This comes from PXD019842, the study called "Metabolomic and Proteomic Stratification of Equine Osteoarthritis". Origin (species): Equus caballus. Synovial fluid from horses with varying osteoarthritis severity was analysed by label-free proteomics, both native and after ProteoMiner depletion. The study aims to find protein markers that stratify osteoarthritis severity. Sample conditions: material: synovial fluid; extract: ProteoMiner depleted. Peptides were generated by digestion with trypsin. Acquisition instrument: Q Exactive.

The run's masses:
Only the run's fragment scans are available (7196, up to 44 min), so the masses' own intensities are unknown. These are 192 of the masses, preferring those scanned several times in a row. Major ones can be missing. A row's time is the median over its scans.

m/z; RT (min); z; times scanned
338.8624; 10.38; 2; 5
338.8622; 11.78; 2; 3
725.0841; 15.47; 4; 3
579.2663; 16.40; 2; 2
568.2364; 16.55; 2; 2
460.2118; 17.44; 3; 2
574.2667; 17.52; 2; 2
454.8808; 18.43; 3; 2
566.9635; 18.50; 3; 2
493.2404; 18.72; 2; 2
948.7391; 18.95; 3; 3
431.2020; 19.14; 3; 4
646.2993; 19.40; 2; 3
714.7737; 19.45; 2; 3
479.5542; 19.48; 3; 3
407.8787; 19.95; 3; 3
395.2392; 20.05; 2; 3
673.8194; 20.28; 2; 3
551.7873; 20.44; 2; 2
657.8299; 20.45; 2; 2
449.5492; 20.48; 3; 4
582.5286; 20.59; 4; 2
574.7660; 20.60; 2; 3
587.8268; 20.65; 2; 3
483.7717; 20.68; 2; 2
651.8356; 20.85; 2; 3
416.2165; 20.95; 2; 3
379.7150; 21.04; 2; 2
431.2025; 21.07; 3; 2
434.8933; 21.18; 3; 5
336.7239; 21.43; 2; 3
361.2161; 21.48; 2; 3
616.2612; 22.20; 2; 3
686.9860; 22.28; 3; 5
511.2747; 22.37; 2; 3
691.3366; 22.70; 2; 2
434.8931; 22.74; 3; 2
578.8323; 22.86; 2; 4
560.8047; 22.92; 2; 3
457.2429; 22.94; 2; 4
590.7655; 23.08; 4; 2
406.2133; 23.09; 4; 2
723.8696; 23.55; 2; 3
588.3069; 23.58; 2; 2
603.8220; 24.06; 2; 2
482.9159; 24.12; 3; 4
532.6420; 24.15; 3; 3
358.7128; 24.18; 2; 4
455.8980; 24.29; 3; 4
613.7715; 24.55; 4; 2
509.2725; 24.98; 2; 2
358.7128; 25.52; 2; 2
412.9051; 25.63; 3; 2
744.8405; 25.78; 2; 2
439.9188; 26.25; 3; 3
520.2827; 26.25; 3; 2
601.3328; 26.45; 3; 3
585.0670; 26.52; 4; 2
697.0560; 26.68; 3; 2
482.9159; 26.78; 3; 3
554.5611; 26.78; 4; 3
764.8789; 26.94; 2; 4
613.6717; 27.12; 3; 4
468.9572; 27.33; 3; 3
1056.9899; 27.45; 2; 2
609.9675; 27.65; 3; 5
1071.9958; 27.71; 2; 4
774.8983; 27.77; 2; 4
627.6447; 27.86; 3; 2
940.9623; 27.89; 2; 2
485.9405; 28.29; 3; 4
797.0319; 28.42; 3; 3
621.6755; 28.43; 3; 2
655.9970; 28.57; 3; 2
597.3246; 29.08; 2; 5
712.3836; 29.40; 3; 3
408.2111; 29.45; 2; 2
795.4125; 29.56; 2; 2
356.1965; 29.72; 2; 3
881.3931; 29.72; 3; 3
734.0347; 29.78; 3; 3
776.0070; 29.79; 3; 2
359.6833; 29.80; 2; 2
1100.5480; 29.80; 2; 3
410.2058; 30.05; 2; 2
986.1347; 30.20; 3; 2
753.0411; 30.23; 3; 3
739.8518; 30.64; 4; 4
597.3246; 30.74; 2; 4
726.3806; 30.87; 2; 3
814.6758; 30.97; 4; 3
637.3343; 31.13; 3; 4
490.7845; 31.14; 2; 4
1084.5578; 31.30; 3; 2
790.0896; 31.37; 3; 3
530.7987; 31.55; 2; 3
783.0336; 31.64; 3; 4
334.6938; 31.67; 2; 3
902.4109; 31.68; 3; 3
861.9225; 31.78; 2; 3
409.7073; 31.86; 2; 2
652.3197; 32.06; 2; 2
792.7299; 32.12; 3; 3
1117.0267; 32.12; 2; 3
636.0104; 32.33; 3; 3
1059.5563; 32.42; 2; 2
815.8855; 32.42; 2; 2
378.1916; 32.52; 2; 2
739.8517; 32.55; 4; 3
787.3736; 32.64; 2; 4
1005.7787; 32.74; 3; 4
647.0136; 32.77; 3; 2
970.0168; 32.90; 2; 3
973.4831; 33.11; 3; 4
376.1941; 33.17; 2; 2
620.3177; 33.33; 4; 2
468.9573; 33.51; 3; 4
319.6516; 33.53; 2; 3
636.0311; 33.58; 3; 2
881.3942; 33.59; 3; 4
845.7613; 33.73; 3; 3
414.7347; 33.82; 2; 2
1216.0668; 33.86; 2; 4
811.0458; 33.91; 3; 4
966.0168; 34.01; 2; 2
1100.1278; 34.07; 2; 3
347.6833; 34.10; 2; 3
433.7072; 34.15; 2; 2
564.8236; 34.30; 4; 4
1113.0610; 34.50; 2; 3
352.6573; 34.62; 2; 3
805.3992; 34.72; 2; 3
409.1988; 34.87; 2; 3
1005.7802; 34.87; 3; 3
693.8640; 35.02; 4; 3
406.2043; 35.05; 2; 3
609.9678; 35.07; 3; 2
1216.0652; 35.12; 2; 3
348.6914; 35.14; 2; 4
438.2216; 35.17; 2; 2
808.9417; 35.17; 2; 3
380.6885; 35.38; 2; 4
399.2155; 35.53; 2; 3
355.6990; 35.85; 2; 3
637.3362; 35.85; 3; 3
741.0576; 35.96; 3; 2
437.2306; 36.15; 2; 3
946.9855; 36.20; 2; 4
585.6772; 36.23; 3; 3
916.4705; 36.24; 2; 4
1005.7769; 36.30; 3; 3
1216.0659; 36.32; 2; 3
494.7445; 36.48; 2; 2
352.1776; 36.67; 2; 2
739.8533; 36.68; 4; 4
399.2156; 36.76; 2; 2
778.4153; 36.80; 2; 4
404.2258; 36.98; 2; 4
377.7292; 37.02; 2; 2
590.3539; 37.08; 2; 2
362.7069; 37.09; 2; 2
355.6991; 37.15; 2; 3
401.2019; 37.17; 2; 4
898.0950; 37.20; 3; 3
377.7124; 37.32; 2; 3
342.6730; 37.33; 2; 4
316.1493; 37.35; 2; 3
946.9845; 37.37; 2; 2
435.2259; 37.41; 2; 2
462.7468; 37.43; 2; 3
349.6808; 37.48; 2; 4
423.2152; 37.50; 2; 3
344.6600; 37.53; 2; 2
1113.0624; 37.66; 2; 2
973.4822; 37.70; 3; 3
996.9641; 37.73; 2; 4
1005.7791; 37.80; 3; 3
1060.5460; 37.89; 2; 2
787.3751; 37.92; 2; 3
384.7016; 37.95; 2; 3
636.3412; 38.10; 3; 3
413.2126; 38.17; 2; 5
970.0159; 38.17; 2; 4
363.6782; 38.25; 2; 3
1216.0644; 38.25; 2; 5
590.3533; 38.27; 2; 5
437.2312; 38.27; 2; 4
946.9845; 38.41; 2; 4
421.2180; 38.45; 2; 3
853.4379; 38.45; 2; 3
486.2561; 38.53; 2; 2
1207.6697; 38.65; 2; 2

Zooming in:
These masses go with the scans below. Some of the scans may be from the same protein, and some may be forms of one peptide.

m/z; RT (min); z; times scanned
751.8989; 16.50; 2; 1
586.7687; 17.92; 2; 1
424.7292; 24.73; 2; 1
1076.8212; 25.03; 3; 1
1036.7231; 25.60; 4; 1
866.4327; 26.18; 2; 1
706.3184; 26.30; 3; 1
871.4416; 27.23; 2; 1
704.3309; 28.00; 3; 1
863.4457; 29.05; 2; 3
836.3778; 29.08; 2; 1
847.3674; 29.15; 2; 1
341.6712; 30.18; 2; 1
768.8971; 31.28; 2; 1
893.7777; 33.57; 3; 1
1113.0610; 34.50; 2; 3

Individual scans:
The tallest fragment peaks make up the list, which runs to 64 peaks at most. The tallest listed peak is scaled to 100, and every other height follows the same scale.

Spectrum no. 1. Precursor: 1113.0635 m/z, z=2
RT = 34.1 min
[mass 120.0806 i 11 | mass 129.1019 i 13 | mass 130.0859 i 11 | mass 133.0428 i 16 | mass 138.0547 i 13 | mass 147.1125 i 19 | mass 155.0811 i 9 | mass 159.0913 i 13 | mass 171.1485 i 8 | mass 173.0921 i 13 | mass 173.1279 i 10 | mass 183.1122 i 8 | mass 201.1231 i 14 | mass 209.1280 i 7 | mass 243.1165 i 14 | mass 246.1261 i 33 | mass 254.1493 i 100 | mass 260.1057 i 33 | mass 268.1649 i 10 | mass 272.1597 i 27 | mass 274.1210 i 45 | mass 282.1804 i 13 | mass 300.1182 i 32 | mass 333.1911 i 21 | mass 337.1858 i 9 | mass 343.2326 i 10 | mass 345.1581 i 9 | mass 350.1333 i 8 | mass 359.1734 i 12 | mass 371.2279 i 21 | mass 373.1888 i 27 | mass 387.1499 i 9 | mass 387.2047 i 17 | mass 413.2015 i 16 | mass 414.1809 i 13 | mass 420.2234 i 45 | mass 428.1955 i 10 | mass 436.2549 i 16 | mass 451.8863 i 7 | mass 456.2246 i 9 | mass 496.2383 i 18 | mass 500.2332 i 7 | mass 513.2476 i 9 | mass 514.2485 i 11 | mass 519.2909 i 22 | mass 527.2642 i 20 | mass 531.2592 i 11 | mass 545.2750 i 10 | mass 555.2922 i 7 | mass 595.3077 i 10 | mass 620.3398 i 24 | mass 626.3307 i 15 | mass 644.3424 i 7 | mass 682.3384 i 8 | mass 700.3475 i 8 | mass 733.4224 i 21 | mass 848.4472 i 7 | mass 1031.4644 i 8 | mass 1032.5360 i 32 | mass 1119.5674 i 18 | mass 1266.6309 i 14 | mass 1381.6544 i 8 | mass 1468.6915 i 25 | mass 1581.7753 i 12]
Best hit: ATVVC[Carbamidomethyl]LISDFSPSDLTVSWK (0.99)
Protein: Immmunoglobulin lambda light chain variable region (IGL, A0A0A1E981)
Annotated peaks: 120.0806 -> Imm-F; 129.1019 -> y_1-18; 130.0859 -> y_1-17; 133.0428 -> Imm-C(cam); 147.1125 -> y_1; 155.0811 -> b_2-18; 159.0913 -> Imm-W; 173.0921 -> b_2; 173.1279 -> TV-28 internal; 183.1122 -> TV-18 internal; 201.1231 -> TV internal; 246.1261 -> C[Carbamidomethyl]L-28 internal; 254.1493 -> b_3-18; 260.1057 -> VC[Carbamidomethyl] internal; 272.1597 -> b_3; 274.1210 -> C[Carbamidomethyl]L internal; 300.1182 -> PSD internal; 333.1911 -> y_2; 343.2326 -> a_4; 350.1333 -> SDF internal; 359.1734 -> VVC[Carbamidomethyl] internal; 371.2279 -> b_4; 373.1888 -> VC[Carbamidomethyl]L internal; 387.1499 -> SPSD internal; 387.2047 -> C[Carbamidomethyl]LI internal; 413.2015 -> PSDL internal; 420.2234 -> y_3; 513.2476 -> b_5-18; 514.2485 -> PSDLT internal; 519.2909 -> y_4; 531.2592 -> b_5; 620.3398 -> y_5; 626.3307 -> b_6-18; 644.3424 -> b_6; 733.4224 -> y_6; 848.4472 -> y_7; 1032.5360 -> y_9; 1119.5674 -> y_10; 1266.6309 -> y_11; 1381.6544 -> y_12; 1468.6915 -> y_13; 1581.7753 -> y_14

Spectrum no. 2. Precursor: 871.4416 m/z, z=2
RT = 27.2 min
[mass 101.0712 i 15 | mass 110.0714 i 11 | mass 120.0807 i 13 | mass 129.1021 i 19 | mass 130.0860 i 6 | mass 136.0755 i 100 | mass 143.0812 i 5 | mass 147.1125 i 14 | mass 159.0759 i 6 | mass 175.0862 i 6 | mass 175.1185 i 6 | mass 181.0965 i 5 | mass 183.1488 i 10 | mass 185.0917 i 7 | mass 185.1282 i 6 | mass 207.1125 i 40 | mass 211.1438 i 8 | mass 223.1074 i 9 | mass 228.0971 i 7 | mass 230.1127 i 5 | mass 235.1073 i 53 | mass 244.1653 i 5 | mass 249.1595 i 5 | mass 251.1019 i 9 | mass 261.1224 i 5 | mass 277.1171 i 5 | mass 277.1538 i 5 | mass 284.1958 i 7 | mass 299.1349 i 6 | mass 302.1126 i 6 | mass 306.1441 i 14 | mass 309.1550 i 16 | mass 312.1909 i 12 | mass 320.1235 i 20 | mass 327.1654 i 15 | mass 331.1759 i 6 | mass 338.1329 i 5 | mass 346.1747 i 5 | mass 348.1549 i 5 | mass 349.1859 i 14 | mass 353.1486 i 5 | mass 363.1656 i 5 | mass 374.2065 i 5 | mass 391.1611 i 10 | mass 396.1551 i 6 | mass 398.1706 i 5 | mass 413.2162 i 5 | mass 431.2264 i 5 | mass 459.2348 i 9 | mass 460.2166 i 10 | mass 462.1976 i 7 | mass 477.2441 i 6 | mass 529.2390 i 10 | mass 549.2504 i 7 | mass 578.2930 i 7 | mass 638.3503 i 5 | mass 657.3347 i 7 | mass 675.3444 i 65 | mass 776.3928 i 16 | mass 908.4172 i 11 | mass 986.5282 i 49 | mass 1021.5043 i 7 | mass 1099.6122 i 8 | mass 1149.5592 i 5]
Best hit: YAASSYLPLTPTQW[Oxidation]K (0.90)
Protein: a variant or close relative of Immmunoglobulin lambda light chain variable region (IGL, A0A0A1E981)
Annotated peaks: 101.0712 -> Imm-Q; 129.1021 -> y_1-18; 130.0860 -> y_1-17; 136.0755 -> Imm-Y; 143.0812 -> AA internal; 147.1125 -> y_1; 159.0759 -> AS internal; 183.1488 -> LP-28 internal; 207.1125 -> a_2; 211.1438 -> LP internal; 223.1074 -> SY-28 internal; 230.1127 -> TQ internal; 235.1073 -> b_2; 249.1595 -> YL-28 internal; 251.1019 -> SY internal; 277.1538 -> YL internal; 306.1441 -> b_3; 309.1550 -> PTQ-18 internal; 312.1909 -> PLT internal; 320.1235 -> SSY-18 internal; 327.1654 -> PTQ internal; 331.1759 -> y_2-18; 338.1329 -> SSY internal; 349.1859 -> y_2; 374.2065 -> YLP internal; 459.2348 -> y_3-18; 460.2166 -> y_3-17; 462.1976 -> b_5-18; 477.2441 -> y_3; 529.2390 -> PTQW[Oxidation] internal; 578.2930 -> y_4; 638.3503 -> PLTPTQ internal; 657.3347 -> y_5-18; 675.3444 -> y_5; 776.3928 -> y_6; 986.5282 -> y_8; 1099.6122 -> y_9

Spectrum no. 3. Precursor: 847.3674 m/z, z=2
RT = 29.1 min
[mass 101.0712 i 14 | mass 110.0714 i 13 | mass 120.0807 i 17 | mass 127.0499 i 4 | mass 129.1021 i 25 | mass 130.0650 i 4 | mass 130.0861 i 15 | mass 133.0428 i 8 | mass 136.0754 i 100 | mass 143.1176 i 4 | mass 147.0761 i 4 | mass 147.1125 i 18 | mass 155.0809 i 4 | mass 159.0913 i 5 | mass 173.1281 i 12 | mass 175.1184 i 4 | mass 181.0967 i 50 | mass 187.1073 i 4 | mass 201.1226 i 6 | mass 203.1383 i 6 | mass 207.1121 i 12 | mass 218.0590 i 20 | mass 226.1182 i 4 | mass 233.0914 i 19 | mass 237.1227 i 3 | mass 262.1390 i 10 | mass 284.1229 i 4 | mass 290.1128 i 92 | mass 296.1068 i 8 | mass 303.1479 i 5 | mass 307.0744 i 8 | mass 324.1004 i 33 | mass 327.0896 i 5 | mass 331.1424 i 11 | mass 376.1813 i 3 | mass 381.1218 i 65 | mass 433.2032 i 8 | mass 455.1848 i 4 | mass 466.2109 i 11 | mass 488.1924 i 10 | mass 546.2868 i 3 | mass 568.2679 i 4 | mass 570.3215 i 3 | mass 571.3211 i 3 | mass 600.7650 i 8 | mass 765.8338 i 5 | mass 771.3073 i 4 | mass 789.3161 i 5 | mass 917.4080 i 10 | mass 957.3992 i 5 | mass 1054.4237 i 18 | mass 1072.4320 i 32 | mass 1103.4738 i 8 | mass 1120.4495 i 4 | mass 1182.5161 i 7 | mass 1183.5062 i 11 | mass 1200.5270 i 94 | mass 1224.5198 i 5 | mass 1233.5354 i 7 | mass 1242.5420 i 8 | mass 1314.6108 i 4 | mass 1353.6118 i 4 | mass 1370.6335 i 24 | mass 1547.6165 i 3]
Best hit: YC[Carbamidomethyl]GLPGEYWLGNDK plus a sodium ion in place of a proton (+21.982 Da), site not determined (0.90)
Protein: Fibrinogen beta chain (FGB, F6PH38)
Annotated peaks: 129.1021 -> y_1-18; 130.0861 -> y_1-17; 133.0428 -> Imm-C(cam); 136.0754 -> Imm-Y; 147.1125 -> y_1; 155.0809 -> PG internal; 159.0913 -> Imm-W; 218.0590 -> C[Carbamidomethyl]G internal; 262.1390 -> y_2; 296.1068 -> a_2; 324.1004 -> b_2; 331.1424 -> C[Carbamidomethyl]GL internal; 376.1813 -> y_3; 381.1218 -> b_3; 433.2032 -> y_4; 546.2868 -> y_5; 600.7650 -> y_10(2+); 765.8338 -> y_13(2+); 1103.4738 -> y_9; 1182.5161 -> y_10-18; 1183.5062 -> y_10-17; 1200.5270 -> y_10; 1353.6118 -> y_12-17; 1370.6335 -> y_12; 1547.6165 -> b_13

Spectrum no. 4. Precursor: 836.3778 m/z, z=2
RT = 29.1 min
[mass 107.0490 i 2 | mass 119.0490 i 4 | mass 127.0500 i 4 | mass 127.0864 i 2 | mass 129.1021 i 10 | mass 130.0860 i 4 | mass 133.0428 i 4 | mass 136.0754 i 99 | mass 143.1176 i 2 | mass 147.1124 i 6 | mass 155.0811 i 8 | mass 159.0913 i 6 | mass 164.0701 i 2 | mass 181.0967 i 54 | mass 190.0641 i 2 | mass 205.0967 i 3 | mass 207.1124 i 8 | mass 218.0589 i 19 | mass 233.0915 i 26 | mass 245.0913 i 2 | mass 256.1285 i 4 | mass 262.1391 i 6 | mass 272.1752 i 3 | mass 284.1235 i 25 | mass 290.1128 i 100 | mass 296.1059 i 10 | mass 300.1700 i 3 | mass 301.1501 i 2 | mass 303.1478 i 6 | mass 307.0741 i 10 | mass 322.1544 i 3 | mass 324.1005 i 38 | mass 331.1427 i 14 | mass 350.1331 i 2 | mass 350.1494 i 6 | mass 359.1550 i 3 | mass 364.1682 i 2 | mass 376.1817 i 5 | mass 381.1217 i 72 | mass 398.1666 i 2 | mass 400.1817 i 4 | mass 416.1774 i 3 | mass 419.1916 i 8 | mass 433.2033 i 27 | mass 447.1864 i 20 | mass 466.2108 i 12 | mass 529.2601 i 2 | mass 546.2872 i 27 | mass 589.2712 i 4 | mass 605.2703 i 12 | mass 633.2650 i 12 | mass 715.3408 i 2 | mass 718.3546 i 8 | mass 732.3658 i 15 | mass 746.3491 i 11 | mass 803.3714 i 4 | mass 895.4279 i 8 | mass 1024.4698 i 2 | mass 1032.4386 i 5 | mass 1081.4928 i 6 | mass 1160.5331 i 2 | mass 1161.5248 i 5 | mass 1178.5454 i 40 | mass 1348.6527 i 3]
Relative to scan 3, the neutral mass is about 21.98 Da lighter. Shared peaks include that scan's b_2, b_3, y_1, y_2, y_3, y_4 and y_5. Moved by the same mass: scan 3's y_9 to 1081.4928, y_10 to 1178.5454, y_12 to 1348.6527.
Best hit: YC[Carbamidomethyl]GLPGEYWLGNDK (0.99)
Protein: Fibrinogen beta chain (FGB, F6PH38)
Annotated peaks: 127.0864 -> PG-28 internal; 129.1021 -> y_1-18; 130.0860 -> y_1-17; 133.0428 -> Imm-C(cam); 136.0754 -> Imm-Y; 147.1124 -> y_1; 155.0811 -> PG internal; 159.0913 -> Imm-W; 190.0641 -> C[Carbamidomethyl]G-28 internal; 218.0589 -> C[Carbamidomethyl]G internal; 262.1391 -> y_2; 272.1752 -> WL-28 internal; 284.1235 -> PGE internal; 296.1059 -> a_2; 300.1700 -> WL internal; 322.1544 -> YW-28 internal; 324.1005 -> b_2; 331.1427 -> C[Carbamidomethyl]GL internal; 350.1331 -> GEY internal; 350.1494 -> YW internal; 359.1550 -> y_3-17; 376.1817 -> y_3; 381.1217 -> b_3; 400.1817 -> LGND internal; 416.1774 -> y_4-17; 433.2033 -> y_4; 447.1864 -> PGEY internal; 529.2601 -> y_5-17; 546.2872 -> y_5; 633.2650 -> PGEYW internal; 715.3408 -> y_6-17; 732.3658 -> y_6; 746.3491 -> PGEYWL internal; 895.4279 -> y_7; 1024.4698 -> y_8; 1081.4928 -> y_9; 1160.5331 -> y_10-18; 1161.5248 -> y_10-17; 1178.5454 -> y_10; 1348.6527 -> y_12

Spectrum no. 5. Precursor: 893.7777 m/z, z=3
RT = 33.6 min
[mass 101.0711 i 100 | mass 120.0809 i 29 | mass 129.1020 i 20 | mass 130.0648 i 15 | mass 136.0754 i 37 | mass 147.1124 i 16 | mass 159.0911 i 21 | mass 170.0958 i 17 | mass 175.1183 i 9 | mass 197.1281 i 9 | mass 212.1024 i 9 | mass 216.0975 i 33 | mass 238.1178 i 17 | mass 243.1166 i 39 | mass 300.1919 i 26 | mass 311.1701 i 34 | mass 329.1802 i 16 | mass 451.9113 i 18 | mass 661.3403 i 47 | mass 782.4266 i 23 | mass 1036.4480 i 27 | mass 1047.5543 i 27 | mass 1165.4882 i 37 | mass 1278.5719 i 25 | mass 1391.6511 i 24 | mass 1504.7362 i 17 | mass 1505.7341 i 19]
Best hit: ISQLTM[Oxidation]MGPTVLLIEMEDWRGDK (0.50); alternatively ISQLTMM[Oxidation]GPTVLLIEMEDWRGDK (0.40)
Protein: Fibrinogen beta chain (FGB, F6PH38)
Annotated peaks, assuming the first: 101.0711 -> Imm-Q; 129.1020 -> y_1-18; 147.1124 -> y_1; 159.0911 -> Imm-W; 311.1701 -> b_3-18; 329.1802 -> b_3; 661.3403 -> y_5; 1036.4480 -> y_8; 1165.4882 -> y_9; 1278.5719 -> y_10; 1391.6511 -> y_11; 1504.7362 -> y_12; 1505.7341 -> y_12 iso1

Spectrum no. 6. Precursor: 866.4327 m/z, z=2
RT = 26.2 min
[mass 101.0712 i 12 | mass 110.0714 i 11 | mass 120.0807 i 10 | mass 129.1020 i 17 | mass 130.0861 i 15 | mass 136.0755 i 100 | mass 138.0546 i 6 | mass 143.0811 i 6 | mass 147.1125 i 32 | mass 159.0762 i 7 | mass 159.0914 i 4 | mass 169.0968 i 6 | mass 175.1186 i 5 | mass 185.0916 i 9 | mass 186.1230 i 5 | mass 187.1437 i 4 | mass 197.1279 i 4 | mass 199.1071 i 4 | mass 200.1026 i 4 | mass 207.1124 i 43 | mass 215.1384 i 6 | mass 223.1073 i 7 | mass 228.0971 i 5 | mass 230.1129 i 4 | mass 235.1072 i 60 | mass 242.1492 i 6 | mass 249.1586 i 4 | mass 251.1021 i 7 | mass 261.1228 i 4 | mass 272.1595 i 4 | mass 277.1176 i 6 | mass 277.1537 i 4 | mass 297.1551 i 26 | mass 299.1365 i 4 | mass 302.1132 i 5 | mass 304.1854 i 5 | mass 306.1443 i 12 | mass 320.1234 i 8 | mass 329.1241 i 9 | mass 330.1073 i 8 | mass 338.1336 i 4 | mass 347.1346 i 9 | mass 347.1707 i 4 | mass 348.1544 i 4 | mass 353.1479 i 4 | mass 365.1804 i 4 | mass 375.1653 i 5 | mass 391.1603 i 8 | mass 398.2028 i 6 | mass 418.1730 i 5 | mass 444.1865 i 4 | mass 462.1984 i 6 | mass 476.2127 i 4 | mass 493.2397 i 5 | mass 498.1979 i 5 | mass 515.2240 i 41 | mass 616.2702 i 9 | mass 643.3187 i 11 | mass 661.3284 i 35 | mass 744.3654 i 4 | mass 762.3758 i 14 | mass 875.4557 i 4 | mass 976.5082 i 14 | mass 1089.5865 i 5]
Best hit: YAASSYLTLTPAQW[Dioxidation]K (0.90)
Protein: a variant or close relative of Immmunoglobulin lambda light chain variable region (IGL, A0A0A1E981)
Annotated peaks: 101.0712 -> Imm-Q; 129.1020 -> y_1-18; 130.0861 -> y_1-17; 136.0755 -> Imm-Y; 143.0811 -> AA internal; 147.1125 -> y_1; 159.0762 -> AS internal; 159.0914 -> Imm-W; 169.0968 -> PA internal; 187.1437 -> LT-28 internal; 197.1279 -> LT-18 internal; 199.1071 -> TP internal; 200.1026 -> AQ internal; 207.1124 -> a_2; 215.1384 -> LT internal; 223.1073 -> SY-28 internal; 230.1129 -> AAS internal; 235.1072 -> b_2; 249.1586 -> YL-28 internal; 251.1021 -> SY internal; 277.1537 -> YL internal; 297.1551 -> PAQ internal; 306.1443 -> b_3; 320.1234 -> SSY-18 internal; 338.1336 -> SSY internal; 347.1346 -> QW[Dioxidation] internal; 347.1707 -> y_2-18; 348.1544 -> y_2-17; 365.1804 -> y_2; 375.1653 -> b_4-18; 398.2028 -> TPAQ internal; 418.1730 -> AQW[Dioxidation] internal; 462.1984 -> b_5-18; 476.2127 -> y_3-17; 493.2397 -> y_3; 515.2240 -> PAQW[Dioxidation] internal; 661.3284 -> y_5; 744.3654 -> y_6-18; 762.3758 -> y_6; 875.4557 -> y_7; 976.5082 -> y_8; 1089.5865 -> y_9

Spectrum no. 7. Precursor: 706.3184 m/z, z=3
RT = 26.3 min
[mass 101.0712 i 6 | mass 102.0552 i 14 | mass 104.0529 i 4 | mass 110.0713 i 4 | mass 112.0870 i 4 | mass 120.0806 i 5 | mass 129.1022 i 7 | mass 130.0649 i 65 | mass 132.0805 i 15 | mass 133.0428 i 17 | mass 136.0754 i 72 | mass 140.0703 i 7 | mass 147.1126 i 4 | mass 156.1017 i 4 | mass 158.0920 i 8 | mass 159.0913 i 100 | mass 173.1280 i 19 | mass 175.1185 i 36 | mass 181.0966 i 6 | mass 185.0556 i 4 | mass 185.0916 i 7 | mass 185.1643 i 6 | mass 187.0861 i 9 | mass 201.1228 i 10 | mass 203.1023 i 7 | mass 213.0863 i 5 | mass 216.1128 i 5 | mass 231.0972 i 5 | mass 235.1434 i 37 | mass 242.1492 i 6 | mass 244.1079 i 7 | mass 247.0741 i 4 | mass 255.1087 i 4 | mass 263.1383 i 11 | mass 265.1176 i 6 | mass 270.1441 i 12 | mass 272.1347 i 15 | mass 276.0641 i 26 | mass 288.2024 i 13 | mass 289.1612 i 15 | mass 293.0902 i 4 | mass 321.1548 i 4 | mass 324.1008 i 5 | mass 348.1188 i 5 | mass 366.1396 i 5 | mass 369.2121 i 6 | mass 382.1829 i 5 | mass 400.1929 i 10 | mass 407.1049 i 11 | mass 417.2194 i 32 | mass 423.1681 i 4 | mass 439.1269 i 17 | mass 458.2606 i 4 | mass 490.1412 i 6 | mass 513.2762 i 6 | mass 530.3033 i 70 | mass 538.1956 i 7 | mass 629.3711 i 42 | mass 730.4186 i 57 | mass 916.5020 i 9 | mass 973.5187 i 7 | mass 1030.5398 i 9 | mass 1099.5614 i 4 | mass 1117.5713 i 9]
Best hit: VYC[Carbamidomethyl]DMTTESGGWTVIQNR (0.99)
Protein: Fibrinogen beta chain (FGB, F6PH38)
Annotated peaks: 101.0712 -> Imm-Q; 102.0552 -> Imm-E; 104.0529 -> Imm-M; 112.0870 -> Imm-R-17; 133.0428 -> Imm-C(cam); 136.0754 -> Imm-Y; 158.0920 -> y_1-17; 159.0913 -> Imm-W; 173.1280 -> TV-28 internal; 175.1185 -> y_1; 185.0916 -> TT-18 internal; 201.1228 -> TV internal; 203.1023 -> TT internal; 213.0863 -> TE-18 internal; 216.1128 -> GW-28 internal; 231.0972 -> TE internal; 235.1434 -> a_2; 242.1492 -> IQ internal; 244.1079 -> GW internal; 247.0741 -> DM internal; 263.1383 -> b_2; 272.1347 -> y_2-17; 276.0641 -> C[Carbamidomethyl]D internal; 289.1612 -> y_2; 324.1008 -> YC[Carbamidomethyl] internal; 348.1188 -> DMT internal; 400.1929 -> y_3-17; 407.1049 -> C[Carbamidomethyl]DM internal; 417.2194 -> y_3; 423.1681 -> b_3; 439.1269 -> YC[Carbamidomethyl]D internal; 513.2762 -> y_4-17; 530.3033 -> y_4; 538.1956 -> b_4; 629.3711 -> y_5; 730.4186 -> y_6; 916.5020 -> y_7; 973.5187 -> y_8; 1030.5398 -> y_9; 1099.5614 -> y_10-18; 1117.5713 -> y_10

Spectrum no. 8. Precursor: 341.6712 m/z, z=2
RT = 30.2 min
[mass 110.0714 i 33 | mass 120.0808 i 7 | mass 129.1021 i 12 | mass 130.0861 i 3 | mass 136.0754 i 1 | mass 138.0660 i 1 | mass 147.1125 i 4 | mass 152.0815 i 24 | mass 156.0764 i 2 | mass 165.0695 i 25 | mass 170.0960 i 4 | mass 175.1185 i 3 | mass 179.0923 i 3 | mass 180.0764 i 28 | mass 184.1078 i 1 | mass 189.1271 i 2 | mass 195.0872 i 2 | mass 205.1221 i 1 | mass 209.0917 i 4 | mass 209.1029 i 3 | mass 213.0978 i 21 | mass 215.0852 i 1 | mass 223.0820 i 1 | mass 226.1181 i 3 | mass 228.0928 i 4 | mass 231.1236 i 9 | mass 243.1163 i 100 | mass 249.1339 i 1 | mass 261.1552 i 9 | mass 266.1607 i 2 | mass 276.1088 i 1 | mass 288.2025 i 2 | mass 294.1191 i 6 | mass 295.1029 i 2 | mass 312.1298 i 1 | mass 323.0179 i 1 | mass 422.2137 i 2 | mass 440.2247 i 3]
Best hit: no confident match

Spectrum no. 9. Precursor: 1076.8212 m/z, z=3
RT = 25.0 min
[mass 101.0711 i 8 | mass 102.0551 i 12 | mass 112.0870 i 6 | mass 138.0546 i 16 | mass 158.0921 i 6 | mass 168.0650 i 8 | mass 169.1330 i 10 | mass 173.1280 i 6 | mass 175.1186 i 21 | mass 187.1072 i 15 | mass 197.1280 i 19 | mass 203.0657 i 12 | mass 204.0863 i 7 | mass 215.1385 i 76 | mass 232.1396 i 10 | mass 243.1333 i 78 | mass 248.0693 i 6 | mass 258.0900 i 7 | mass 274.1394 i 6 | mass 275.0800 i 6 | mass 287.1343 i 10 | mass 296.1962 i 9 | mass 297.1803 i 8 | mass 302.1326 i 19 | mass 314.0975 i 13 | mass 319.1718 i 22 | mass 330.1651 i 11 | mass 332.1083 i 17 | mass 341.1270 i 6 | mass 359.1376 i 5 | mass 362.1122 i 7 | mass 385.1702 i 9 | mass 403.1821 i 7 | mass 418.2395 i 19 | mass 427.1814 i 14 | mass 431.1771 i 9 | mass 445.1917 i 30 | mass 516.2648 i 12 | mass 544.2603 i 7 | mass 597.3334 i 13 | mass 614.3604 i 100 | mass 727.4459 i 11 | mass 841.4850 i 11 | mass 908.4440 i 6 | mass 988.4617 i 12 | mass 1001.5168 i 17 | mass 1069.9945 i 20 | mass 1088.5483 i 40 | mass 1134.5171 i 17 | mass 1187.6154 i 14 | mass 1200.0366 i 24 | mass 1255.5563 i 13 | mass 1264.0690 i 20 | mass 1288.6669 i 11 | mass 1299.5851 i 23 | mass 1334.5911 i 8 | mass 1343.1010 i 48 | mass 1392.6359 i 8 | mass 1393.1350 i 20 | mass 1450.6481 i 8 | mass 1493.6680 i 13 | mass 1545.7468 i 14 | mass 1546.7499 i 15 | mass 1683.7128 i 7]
Best hit: LESDVSAQMEYC[Carbamidomethyl]RNPC[Carbamidomethyl]TVSC[Carbamidomethyl]NIPVVSGR (0.99)
Protein: Fibrinogen beta chain (FGB, F6PH38)
Annotated peaks: 101.0711 -> Imm-Q; 102.0551 -> Imm-E; 112.0870 -> Imm-R-17; 158.0921 -> y_1-17; 169.1330 -> PV-28 internal; 175.1186 -> y_1; 187.1072 -> VS internal; 197.1280 -> PV internal; 203.0657 -> SD internal; 215.1385 -> a_2; 232.1396 -> y_2; 243.1333 -> b_2; 248.0693 -> SC[Carbamidomethyl] internal; 258.0900 -> PC[Carbamidomethyl] internal; 275.0800 -> C[Carbamidomethyl]N internal; 287.1343 -> SAQ internal; 296.1962 -> PVV internal; 302.1326 -> SDV internal; 314.0975 -> ESD-18 internal; 319.1718 -> y_3; 330.1651 -> b_3; 332.1083 -> ESD internal; 341.1270 -> PC[Carbamidomethyl]T-18 internal; 359.1376 -> PC[Carbamidomethyl]T internal; 362.1122 -> SC[Carbamidomethyl]N internal; 418.2395 -> y_4; 427.1814 -> b_4-18; 431.1771 -> ESDV internal; 445.1917 -> b_4; 516.2648 -> a_5; 544.2603 -> b_5; 597.3334 -> y_6-17; 614.3604 -> y_6; 727.4459 -> y_7; 841.4850 -> y_8; 908.4440 -> y_16(2+); 988.4617 -> y_17(2+); 1001.5168 -> y_9; 1069.9945 -> y_18(2+); 1088.5483 -> y_10; 1134.5171 -> y_19(2+); 1187.6154 -> y_11; 1200.0366 -> y_20(2+); 1255.5563 -> y_21-17(2+); 1264.0690 -> y_21(2+); 1288.6669 -> y_12; 1299.5851 -> y_22(2+); 1334.5911 -> y_23-17(2+); 1343.1010 -> y_23(2+); 1392.6359 -> y_24(2+); 1393.1350 -> y_24(2+) iso1; 1493.6680 -> y_26(2+); 1545.7468 -> y_14; 1546.7499 -> y_14 iso1; 1683.7128 -> b_14

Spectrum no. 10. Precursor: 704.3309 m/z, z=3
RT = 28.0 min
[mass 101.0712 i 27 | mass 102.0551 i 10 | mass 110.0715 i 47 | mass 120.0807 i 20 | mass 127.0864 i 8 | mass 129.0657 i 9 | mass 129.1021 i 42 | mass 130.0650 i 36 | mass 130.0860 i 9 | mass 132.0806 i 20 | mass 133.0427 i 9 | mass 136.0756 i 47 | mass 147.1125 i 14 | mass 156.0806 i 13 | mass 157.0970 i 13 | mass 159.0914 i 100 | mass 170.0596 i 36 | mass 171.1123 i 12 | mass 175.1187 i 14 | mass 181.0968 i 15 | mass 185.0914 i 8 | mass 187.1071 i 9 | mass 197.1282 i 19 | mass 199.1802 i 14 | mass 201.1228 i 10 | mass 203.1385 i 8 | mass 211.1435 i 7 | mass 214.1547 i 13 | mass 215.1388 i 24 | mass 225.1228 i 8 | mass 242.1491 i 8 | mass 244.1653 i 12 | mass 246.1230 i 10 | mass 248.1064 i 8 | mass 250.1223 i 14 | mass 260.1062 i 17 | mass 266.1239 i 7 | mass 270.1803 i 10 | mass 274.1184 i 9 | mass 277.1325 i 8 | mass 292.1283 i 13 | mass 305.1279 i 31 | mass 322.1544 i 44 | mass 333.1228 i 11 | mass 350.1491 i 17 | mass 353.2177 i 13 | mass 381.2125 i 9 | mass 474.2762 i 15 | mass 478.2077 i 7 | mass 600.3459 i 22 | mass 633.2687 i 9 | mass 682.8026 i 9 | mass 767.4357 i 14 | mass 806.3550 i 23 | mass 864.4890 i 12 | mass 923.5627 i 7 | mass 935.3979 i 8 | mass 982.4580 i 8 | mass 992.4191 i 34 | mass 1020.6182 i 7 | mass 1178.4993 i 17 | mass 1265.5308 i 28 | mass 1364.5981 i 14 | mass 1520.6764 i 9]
Best hit: WYQIGVVSWGEGC[Carbamidomethyl]DRNGK (0.99)
Protein: Prothrombin (F2, F7BFJ1)
Annotated peaks: 101.0712 -> Imm-Q; 102.0551 -> Imm-E; 129.1021 -> y_1-18; 130.0860 -> y_1-17; 133.0427 -> Imm-C(cam); 136.0756 -> Imm-Y; 147.1125 -> y_1; 159.0914 -> Imm-W; 187.1071 -> y_2-17; 270.1803 -> IGV internal; 322.1544 -> a_2; 350.1491 -> b_2; 474.2762 -> y_4; 478.2077 -> b_3; 633.2687 -> y_11(2+); 682.8026 -> y_12(2+); 806.3550 -> y_7; 935.3979 -> y_8; 992.4191 -> y_9; 1178.4993 -> y_10; 1265.5308 -> y_11; 1364.5981 -> y_12; 1520.6764 -> y_14

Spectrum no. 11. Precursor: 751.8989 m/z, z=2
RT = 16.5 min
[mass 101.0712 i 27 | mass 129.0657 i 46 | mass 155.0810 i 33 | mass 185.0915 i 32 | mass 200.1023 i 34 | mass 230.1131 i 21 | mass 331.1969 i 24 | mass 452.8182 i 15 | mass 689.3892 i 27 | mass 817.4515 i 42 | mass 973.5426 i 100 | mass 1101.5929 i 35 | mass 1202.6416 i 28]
Best hit: GAATTQGVQTTRPSK (0.99)
Protein: a variant or close relative of Immmunoglobulin lambda light chain variable region (IGL, A0A0A1E981)
Annotated peaks: 101.0712 -> a_2; 129.0657 -> b_2; 185.0915 -> PS internal; 200.1023 -> b_3; 230.1131 -> TQ internal; 331.1969 -> y_3; 689.3892 -> y_6; 817.4515 -> y_7; 973.5426 -> y_9; 1101.5929 -> y_10; 1202.6416 -> y_11

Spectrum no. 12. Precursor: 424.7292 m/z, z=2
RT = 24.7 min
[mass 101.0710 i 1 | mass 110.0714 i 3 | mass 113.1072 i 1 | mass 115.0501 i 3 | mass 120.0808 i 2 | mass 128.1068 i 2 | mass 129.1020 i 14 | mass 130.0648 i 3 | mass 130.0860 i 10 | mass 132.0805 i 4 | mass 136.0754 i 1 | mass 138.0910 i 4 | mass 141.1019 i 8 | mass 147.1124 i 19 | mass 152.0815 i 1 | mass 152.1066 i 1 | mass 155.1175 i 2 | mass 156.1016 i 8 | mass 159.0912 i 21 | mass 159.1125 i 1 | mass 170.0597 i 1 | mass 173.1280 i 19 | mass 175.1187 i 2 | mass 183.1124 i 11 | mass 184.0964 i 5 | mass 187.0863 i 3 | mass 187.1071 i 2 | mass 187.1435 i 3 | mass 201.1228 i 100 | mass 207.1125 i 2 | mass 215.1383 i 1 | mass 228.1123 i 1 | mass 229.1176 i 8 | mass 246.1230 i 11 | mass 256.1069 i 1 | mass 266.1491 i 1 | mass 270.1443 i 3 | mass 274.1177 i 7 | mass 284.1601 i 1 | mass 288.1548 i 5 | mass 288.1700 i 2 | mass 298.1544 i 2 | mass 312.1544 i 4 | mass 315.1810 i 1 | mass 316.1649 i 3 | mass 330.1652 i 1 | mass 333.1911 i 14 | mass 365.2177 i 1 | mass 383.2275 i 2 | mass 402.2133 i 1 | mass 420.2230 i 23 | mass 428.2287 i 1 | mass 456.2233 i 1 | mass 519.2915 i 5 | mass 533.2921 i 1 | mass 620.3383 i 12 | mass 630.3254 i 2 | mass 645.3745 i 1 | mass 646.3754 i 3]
Relative to scan 1, the neutral mass is about 1376.67 Da lighter. Shared peaks include that scan's y_1, y_2, y_3, y_4 and y_5.
Best hit: DLTVSWK (0.98)
Protein: Immmunoglobulin lambda light chain variable region (IGL, A0A0A1E981)
Annotated peaks: 129.1020 -> y_1-18; 130.0860 -> y_1-17; 147.1124 -> y_1; 159.0912 -> Imm-W; 159.1125 -> VS-28 internal; 187.1071 -> VS internal; 187.1435 -> LT-28 internal; 201.1228 -> a_2; 215.1383 -> LT internal; 229.1176 -> b_2; 246.1230 -> SW-28 internal; 256.1069 -> SW-18 internal; 270.1443 -> TVS-18 internal; 274.1177 -> SW internal; 288.1548 -> TVS internal; 312.1544 -> b_3-18; 315.1810 -> y_2-18; 316.1649 -> y_2-17; 330.1652 -> b_3; 333.1911 -> y_2; 402.2133 -> y_3-18; 420.2230 -> y_3; 519.2915 -> y_4; 620.3383 -> y_5

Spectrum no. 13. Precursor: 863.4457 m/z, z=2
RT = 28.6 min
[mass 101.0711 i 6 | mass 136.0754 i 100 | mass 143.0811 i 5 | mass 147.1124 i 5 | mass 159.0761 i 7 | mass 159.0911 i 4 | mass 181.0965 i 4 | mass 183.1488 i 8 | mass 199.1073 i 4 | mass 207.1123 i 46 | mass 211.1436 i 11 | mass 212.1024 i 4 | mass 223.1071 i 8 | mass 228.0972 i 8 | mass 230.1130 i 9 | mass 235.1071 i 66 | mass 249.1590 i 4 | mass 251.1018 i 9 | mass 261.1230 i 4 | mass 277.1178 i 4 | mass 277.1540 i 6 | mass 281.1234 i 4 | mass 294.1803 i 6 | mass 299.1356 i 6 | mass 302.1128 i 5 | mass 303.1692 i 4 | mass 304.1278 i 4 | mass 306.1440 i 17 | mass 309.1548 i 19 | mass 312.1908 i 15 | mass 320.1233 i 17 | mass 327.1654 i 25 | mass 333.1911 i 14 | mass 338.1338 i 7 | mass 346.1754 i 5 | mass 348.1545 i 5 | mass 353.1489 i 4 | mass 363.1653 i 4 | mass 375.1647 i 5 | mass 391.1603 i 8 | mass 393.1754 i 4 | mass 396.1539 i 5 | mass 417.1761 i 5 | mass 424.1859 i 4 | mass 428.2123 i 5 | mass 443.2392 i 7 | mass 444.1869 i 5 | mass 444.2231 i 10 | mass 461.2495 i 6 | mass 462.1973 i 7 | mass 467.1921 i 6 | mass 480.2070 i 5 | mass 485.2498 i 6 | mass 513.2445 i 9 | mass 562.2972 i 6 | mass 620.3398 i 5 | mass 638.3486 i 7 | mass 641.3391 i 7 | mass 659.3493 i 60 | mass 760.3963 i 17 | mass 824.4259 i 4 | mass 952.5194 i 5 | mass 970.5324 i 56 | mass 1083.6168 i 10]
Compared with scan 2, the neutral mass is about 15.99 Da lighter. Recurring here: that scan's b_2, b_3 and y_1. Moved by the same mass: scan 2's y_2 to 333.1911, y_3 to 461.2495, y_4 to 562.2972, y_5 to 659.3493, y_6 to 760.3963.
Best hit: YAASSYLPLTPTQWK (0.99)
Protein: a variant or close relative of Immmunoglobulin lambda light chain variable region (IGL, A0A0A1E981)
Annotated peaks: 101.0711 -> Imm-Q; 136.0754 -> Imm-Y; 143.0811 -> AA internal; 147.1124 -> y_1; 159.0761 -> AS internal; 159.0911 -> Imm-W; 181.0965 -> TP-18 internal; 183.1488 -> LP-28 internal; 199.1073 -> TP internal; 207.1123 -> a_2; 211.1436 -> LP internal; 212.1024 -> TQ-18 internal; 223.1071 -> SY-28 internal; 230.1130 -> TQ internal; 235.1071 -> b_2; 249.1590 -> YL-28 internal; 251.1018 -> SY internal; 277.1540 -> YL internal; 294.1803 -> PLT-18 internal; 306.1440 -> b_3; 309.1548 -> PTQ-18 internal; 312.1908 -> PLT internal; 320.1233 -> SSY-18 internal; 327.1654 -> PTQ internal; 333.1911 -> y_2; 338.1338 -> SSY internal; 375.1647 -> b_4-18; 393.1754 -> b_4; 428.2123 -> TPTQ internal; 443.2392 -> y_3-18; 444.2231 -> y_3-17; 461.2495 -> y_3; 462.1973 -> b_5-18; 480.2070 -> b_5; 513.2445 -> PTQW internal; 562.2972 -> y_4; 638.3486 -> PLTPTQ internal; 641.3391 -> y_5-18; 659.3493 -> y_5; 760.3963 -> y_6; 952.5194 -> y_8-18; 970.5324 -> y_8; 1083.6168 -> y_9

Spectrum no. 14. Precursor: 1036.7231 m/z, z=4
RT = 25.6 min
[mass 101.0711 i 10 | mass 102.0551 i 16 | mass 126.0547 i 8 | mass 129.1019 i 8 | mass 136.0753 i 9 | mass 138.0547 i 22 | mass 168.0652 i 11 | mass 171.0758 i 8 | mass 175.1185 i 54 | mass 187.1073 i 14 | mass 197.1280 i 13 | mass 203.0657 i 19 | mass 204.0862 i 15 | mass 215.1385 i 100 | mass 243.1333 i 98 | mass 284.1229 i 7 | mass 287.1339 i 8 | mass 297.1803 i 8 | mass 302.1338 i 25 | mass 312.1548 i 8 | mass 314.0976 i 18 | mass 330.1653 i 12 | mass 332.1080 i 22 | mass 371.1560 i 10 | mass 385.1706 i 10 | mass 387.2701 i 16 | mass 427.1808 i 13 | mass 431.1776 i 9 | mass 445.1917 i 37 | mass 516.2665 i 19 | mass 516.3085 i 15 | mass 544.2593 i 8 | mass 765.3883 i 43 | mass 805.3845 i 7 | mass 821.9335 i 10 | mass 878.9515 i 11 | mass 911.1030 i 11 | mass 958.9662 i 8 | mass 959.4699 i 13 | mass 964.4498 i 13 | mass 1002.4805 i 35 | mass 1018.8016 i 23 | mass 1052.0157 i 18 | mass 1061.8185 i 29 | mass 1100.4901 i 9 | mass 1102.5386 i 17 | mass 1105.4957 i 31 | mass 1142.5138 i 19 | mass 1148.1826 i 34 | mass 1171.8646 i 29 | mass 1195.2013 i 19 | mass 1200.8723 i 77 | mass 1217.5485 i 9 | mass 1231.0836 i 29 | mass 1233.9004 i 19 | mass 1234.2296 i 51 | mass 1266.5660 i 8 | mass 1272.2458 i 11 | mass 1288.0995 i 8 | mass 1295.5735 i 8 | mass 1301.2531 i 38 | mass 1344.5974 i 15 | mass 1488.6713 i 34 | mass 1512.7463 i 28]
Compared with scan 9, this peptide measures about 915.42 Da heavier. Recurring here: scan 9's b_2, b_3, b_4, b_5 and y_1.
Best hit: LESDVSAQMEYC[Carbamidomethyl]RNPC[Carbamidomethyl]TVSC[Carbamidomethyl]NIPVVSGREC[Carbamidomethyl]EEVIR (0.99)
Protein: Fibrinogen beta chain (FGB, F6PH38)
Annotated peaks: 101.0711 -> Imm-Q; 102.0551 -> Imm-E; 136.0753 -> Imm-Y; 175.1185 -> y_1; 187.1073 -> VS internal; 197.1280 -> PV internal; 203.0657 -> SD internal; 215.1385 -> a_2; 243.1333 -> b_2; 284.1229 -> SDV-18 internal; 287.1339 -> SAQ internal; 302.1338 -> SDV internal; 312.1548 -> b_3-18; 314.0976 -> ESD-18 internal; 330.1653 -> b_3; 332.1080 -> ESD internal; 387.2701 -> y_3; 427.1808 -> b_4-18; 431.1776 -> C[Carbamidomethyl]RN internal; 445.1917 -> b_4; 516.2665 -> a_5; 516.3085 -> y_4; 544.2593 -> b_5; 765.3883 -> y_13(2+); 805.3845 -> y_6; 821.9335 -> y_14(2+); 878.9515 -> y_15(2+); 911.1030 -> y_23(3+); 958.9662 -> y_16(2+); 959.4699 -> y_16(2+) iso1; 964.4498 -> y_24(3+); 1002.4805 -> y_17(2+); 1018.8016 -> y_25(3+); 1052.0157 -> y_18(2+); 1061.8185 -> y_26(3+); 1102.5386 -> y_19(2+); 1105.4957 -> y_27(3+); 1148.1826 -> y_28(3+); 1171.8646 -> y_29(3+); 1200.8723 -> y_30(3+); 1217.5485 -> y_10-17; 1231.0836 -> y_21(2+); 1233.9004 -> y_31(3+); 1234.2296 -> y_31(3+) iso1; 1272.2458 -> y_32(3+); 1288.0995 -> y_22(2+); 1301.2531 -> y_33(3+); 1512.7463 -> y_13-17

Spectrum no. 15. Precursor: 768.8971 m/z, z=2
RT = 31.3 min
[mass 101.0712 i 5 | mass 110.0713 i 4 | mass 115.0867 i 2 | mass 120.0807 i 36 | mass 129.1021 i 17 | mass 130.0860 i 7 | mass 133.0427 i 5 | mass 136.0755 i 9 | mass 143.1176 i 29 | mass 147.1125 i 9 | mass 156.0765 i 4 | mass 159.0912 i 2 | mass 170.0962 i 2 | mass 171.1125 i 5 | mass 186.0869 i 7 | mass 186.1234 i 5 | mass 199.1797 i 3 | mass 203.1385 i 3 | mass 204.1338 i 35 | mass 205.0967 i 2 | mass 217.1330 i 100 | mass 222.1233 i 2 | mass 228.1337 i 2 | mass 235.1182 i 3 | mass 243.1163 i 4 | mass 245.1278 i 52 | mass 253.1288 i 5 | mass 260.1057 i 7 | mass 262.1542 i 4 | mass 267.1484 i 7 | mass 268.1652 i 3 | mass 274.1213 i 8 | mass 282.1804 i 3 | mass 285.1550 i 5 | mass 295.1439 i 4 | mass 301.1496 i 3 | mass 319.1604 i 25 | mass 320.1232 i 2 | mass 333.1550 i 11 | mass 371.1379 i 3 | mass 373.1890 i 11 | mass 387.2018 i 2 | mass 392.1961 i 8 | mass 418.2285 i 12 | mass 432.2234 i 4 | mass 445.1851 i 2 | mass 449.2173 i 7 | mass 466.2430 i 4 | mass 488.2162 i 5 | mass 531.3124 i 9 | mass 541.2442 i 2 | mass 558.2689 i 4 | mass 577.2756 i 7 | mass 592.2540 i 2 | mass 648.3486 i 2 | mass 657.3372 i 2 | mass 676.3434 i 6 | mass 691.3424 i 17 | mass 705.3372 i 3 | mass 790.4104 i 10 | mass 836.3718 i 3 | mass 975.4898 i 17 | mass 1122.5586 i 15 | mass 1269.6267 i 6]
Best hit: GIPFFGQVC[Carbamidomethyl]LVDGK (0.99)
Protein: Alpha-2-macroglobulin (A2M, F6QAD8)
Annotated peaks: 101.0712 -> Imm-Q; 120.0807 -> Imm-F; 129.1021 -> y_1-18; 130.0860 -> y_1-17; 133.0427 -> Imm-C(cam); 143.1176 -> a_2; 147.1125 -> y_1; 171.1125 -> b_2; 186.1234 -> y_2-18; 204.1338 -> y_2; 268.1652 -> b_3; 285.1550 -> GQV internal; 301.1496 -> y_3-18; 319.1604 -> y_3; 333.1550 -> FGQ internal; 373.1890 -> VC[Carbamidomethyl]L internal; 392.1961 -> PFF internal; 418.2285 -> y_4; 432.2234 -> FGQV internal; 445.1851 -> GQVC[Carbamidomethyl] internal; 449.2173 -> PFFG internal; 488.2162 -> C[Carbamidomethyl]LVD internal; 531.3124 -> y_5; 577.2756 -> PFFGQ internal; 676.3434 -> PFFGQV internal; 691.3424 -> y_6; 790.4104 -> y_7; 975.4898 -> y_9; 1122.5586 -> y_10; 1269.6267 -> y_11

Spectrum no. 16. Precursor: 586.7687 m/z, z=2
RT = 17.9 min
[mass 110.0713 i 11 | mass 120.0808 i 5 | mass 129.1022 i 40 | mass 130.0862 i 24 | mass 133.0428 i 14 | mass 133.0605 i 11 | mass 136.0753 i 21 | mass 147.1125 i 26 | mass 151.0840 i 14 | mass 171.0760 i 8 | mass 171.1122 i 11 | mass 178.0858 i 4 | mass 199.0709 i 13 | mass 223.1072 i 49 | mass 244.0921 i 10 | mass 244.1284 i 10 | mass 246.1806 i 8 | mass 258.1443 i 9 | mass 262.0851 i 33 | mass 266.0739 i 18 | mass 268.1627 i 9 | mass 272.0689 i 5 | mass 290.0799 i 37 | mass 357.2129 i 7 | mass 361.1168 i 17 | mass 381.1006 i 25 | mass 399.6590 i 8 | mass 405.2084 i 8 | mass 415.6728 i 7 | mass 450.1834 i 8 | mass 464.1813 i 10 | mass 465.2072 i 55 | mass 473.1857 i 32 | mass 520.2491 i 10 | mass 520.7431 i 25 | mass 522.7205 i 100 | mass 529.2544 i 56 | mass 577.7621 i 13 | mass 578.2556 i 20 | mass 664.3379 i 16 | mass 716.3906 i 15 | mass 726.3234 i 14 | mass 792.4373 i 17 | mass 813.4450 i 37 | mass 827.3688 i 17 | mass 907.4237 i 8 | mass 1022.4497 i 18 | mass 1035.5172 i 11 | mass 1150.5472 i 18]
Best hit: DQDFNREVK with a sodium ion in place of a proton (+21.982 Da) (unlocalised) (0.90)
Protein: Prothrombin (F2, F7BFJ1)
Annotated peaks: 120.0808 -> Imm-F; 129.1022 -> y_1-18; 130.0862 -> y_1-17; 147.1125 -> y_1; 246.1806 -> y_2; 266.0739 -> b_2; 357.2129 -> y_3-18; 381.1006 -> b_3; 399.6590 -> b_6(2+); 464.1813 -> b_7(2+); 577.7621 -> p-18(2+); 578.2556 -> p-17(2+); 792.4373 -> y_6; 1035.5172 -> y_8

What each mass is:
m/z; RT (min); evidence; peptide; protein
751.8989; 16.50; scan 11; GAATTQGVQTTRPSK; a variant or close relative of IGL
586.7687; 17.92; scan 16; DQDFNREVK with a sodium ion in place of a proton (+21.982 Da); the site is not settled; Prothrombin (F7BFJ1)
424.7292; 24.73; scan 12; DLTVSWK; IGL
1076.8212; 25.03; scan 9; LESDVSAQMEYC[Carbamidomethyl]RNPC[Carbamidomethyl]TVSC[Carbamidomethyl]NIPVVSGR; FGB
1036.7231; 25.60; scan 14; LESDVSAQMEYC[Carbamidomethyl]RNPC[Carbamidomethyl]TVSC[Carbamidomethyl]NIPVVSGREC[Carbamidomethyl]EEVIR; FGB
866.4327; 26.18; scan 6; YAASSYLTLTPAQW[Dioxidation]K; a variant or close relative of IGL
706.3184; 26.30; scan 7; VYC[Carbamidomethyl]DMTTESGGWTVIQNR; FGB
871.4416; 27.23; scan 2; YAASSYLPLTPTQW[Oxidation]K; a variant or close relative of IGL
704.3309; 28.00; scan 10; WYQIGVVSWGEGC[Carbamidomethyl]DRNGK; Prothrombin (F7BFJ1)
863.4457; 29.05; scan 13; YAASSYLPLTPTQWK; a variant or close relative of IGL
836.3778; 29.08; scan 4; YC[Carbamidomethyl]GLPGEYWLGNDK; FGB
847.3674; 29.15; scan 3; YC[Carbamidomethyl]GLPGEYWLGNDK plus a sodium ion in place of a proton (+21.982 Da), site not determined; FGB
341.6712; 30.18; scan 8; unknown; -
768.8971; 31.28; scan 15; GIPFFGQVC[Carbamidomethyl]LVDGK; A2M
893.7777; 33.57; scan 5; ISQLTM[Oxidation]MGPTVLLIEMEDWRGDK (site uncertain); FGB
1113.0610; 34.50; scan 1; ATVVC[Carbamidomethyl]LISDFSPSDLTVSWK; IGL

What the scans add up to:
- Scans 1, 2, 6, 11, 12 and 13: 5 peptides of Immmunoglobulin lambda light chain variable region (IGL, A0A0A1E981) or of its close relatives.
- Scans 3, 4, 5, 7, 9 and 14: 5 peptides of Fibrinogen beta chain (FGB, F6PH38). These scans cover residues 216-250, 272-289 and 319-355 of its 495 residues.
- Scans 10 and 16: 2 peptides of Prothrombin (F2, F7BFJ1). These scans cover residues 248-256 and 582-599 of its 622 residues.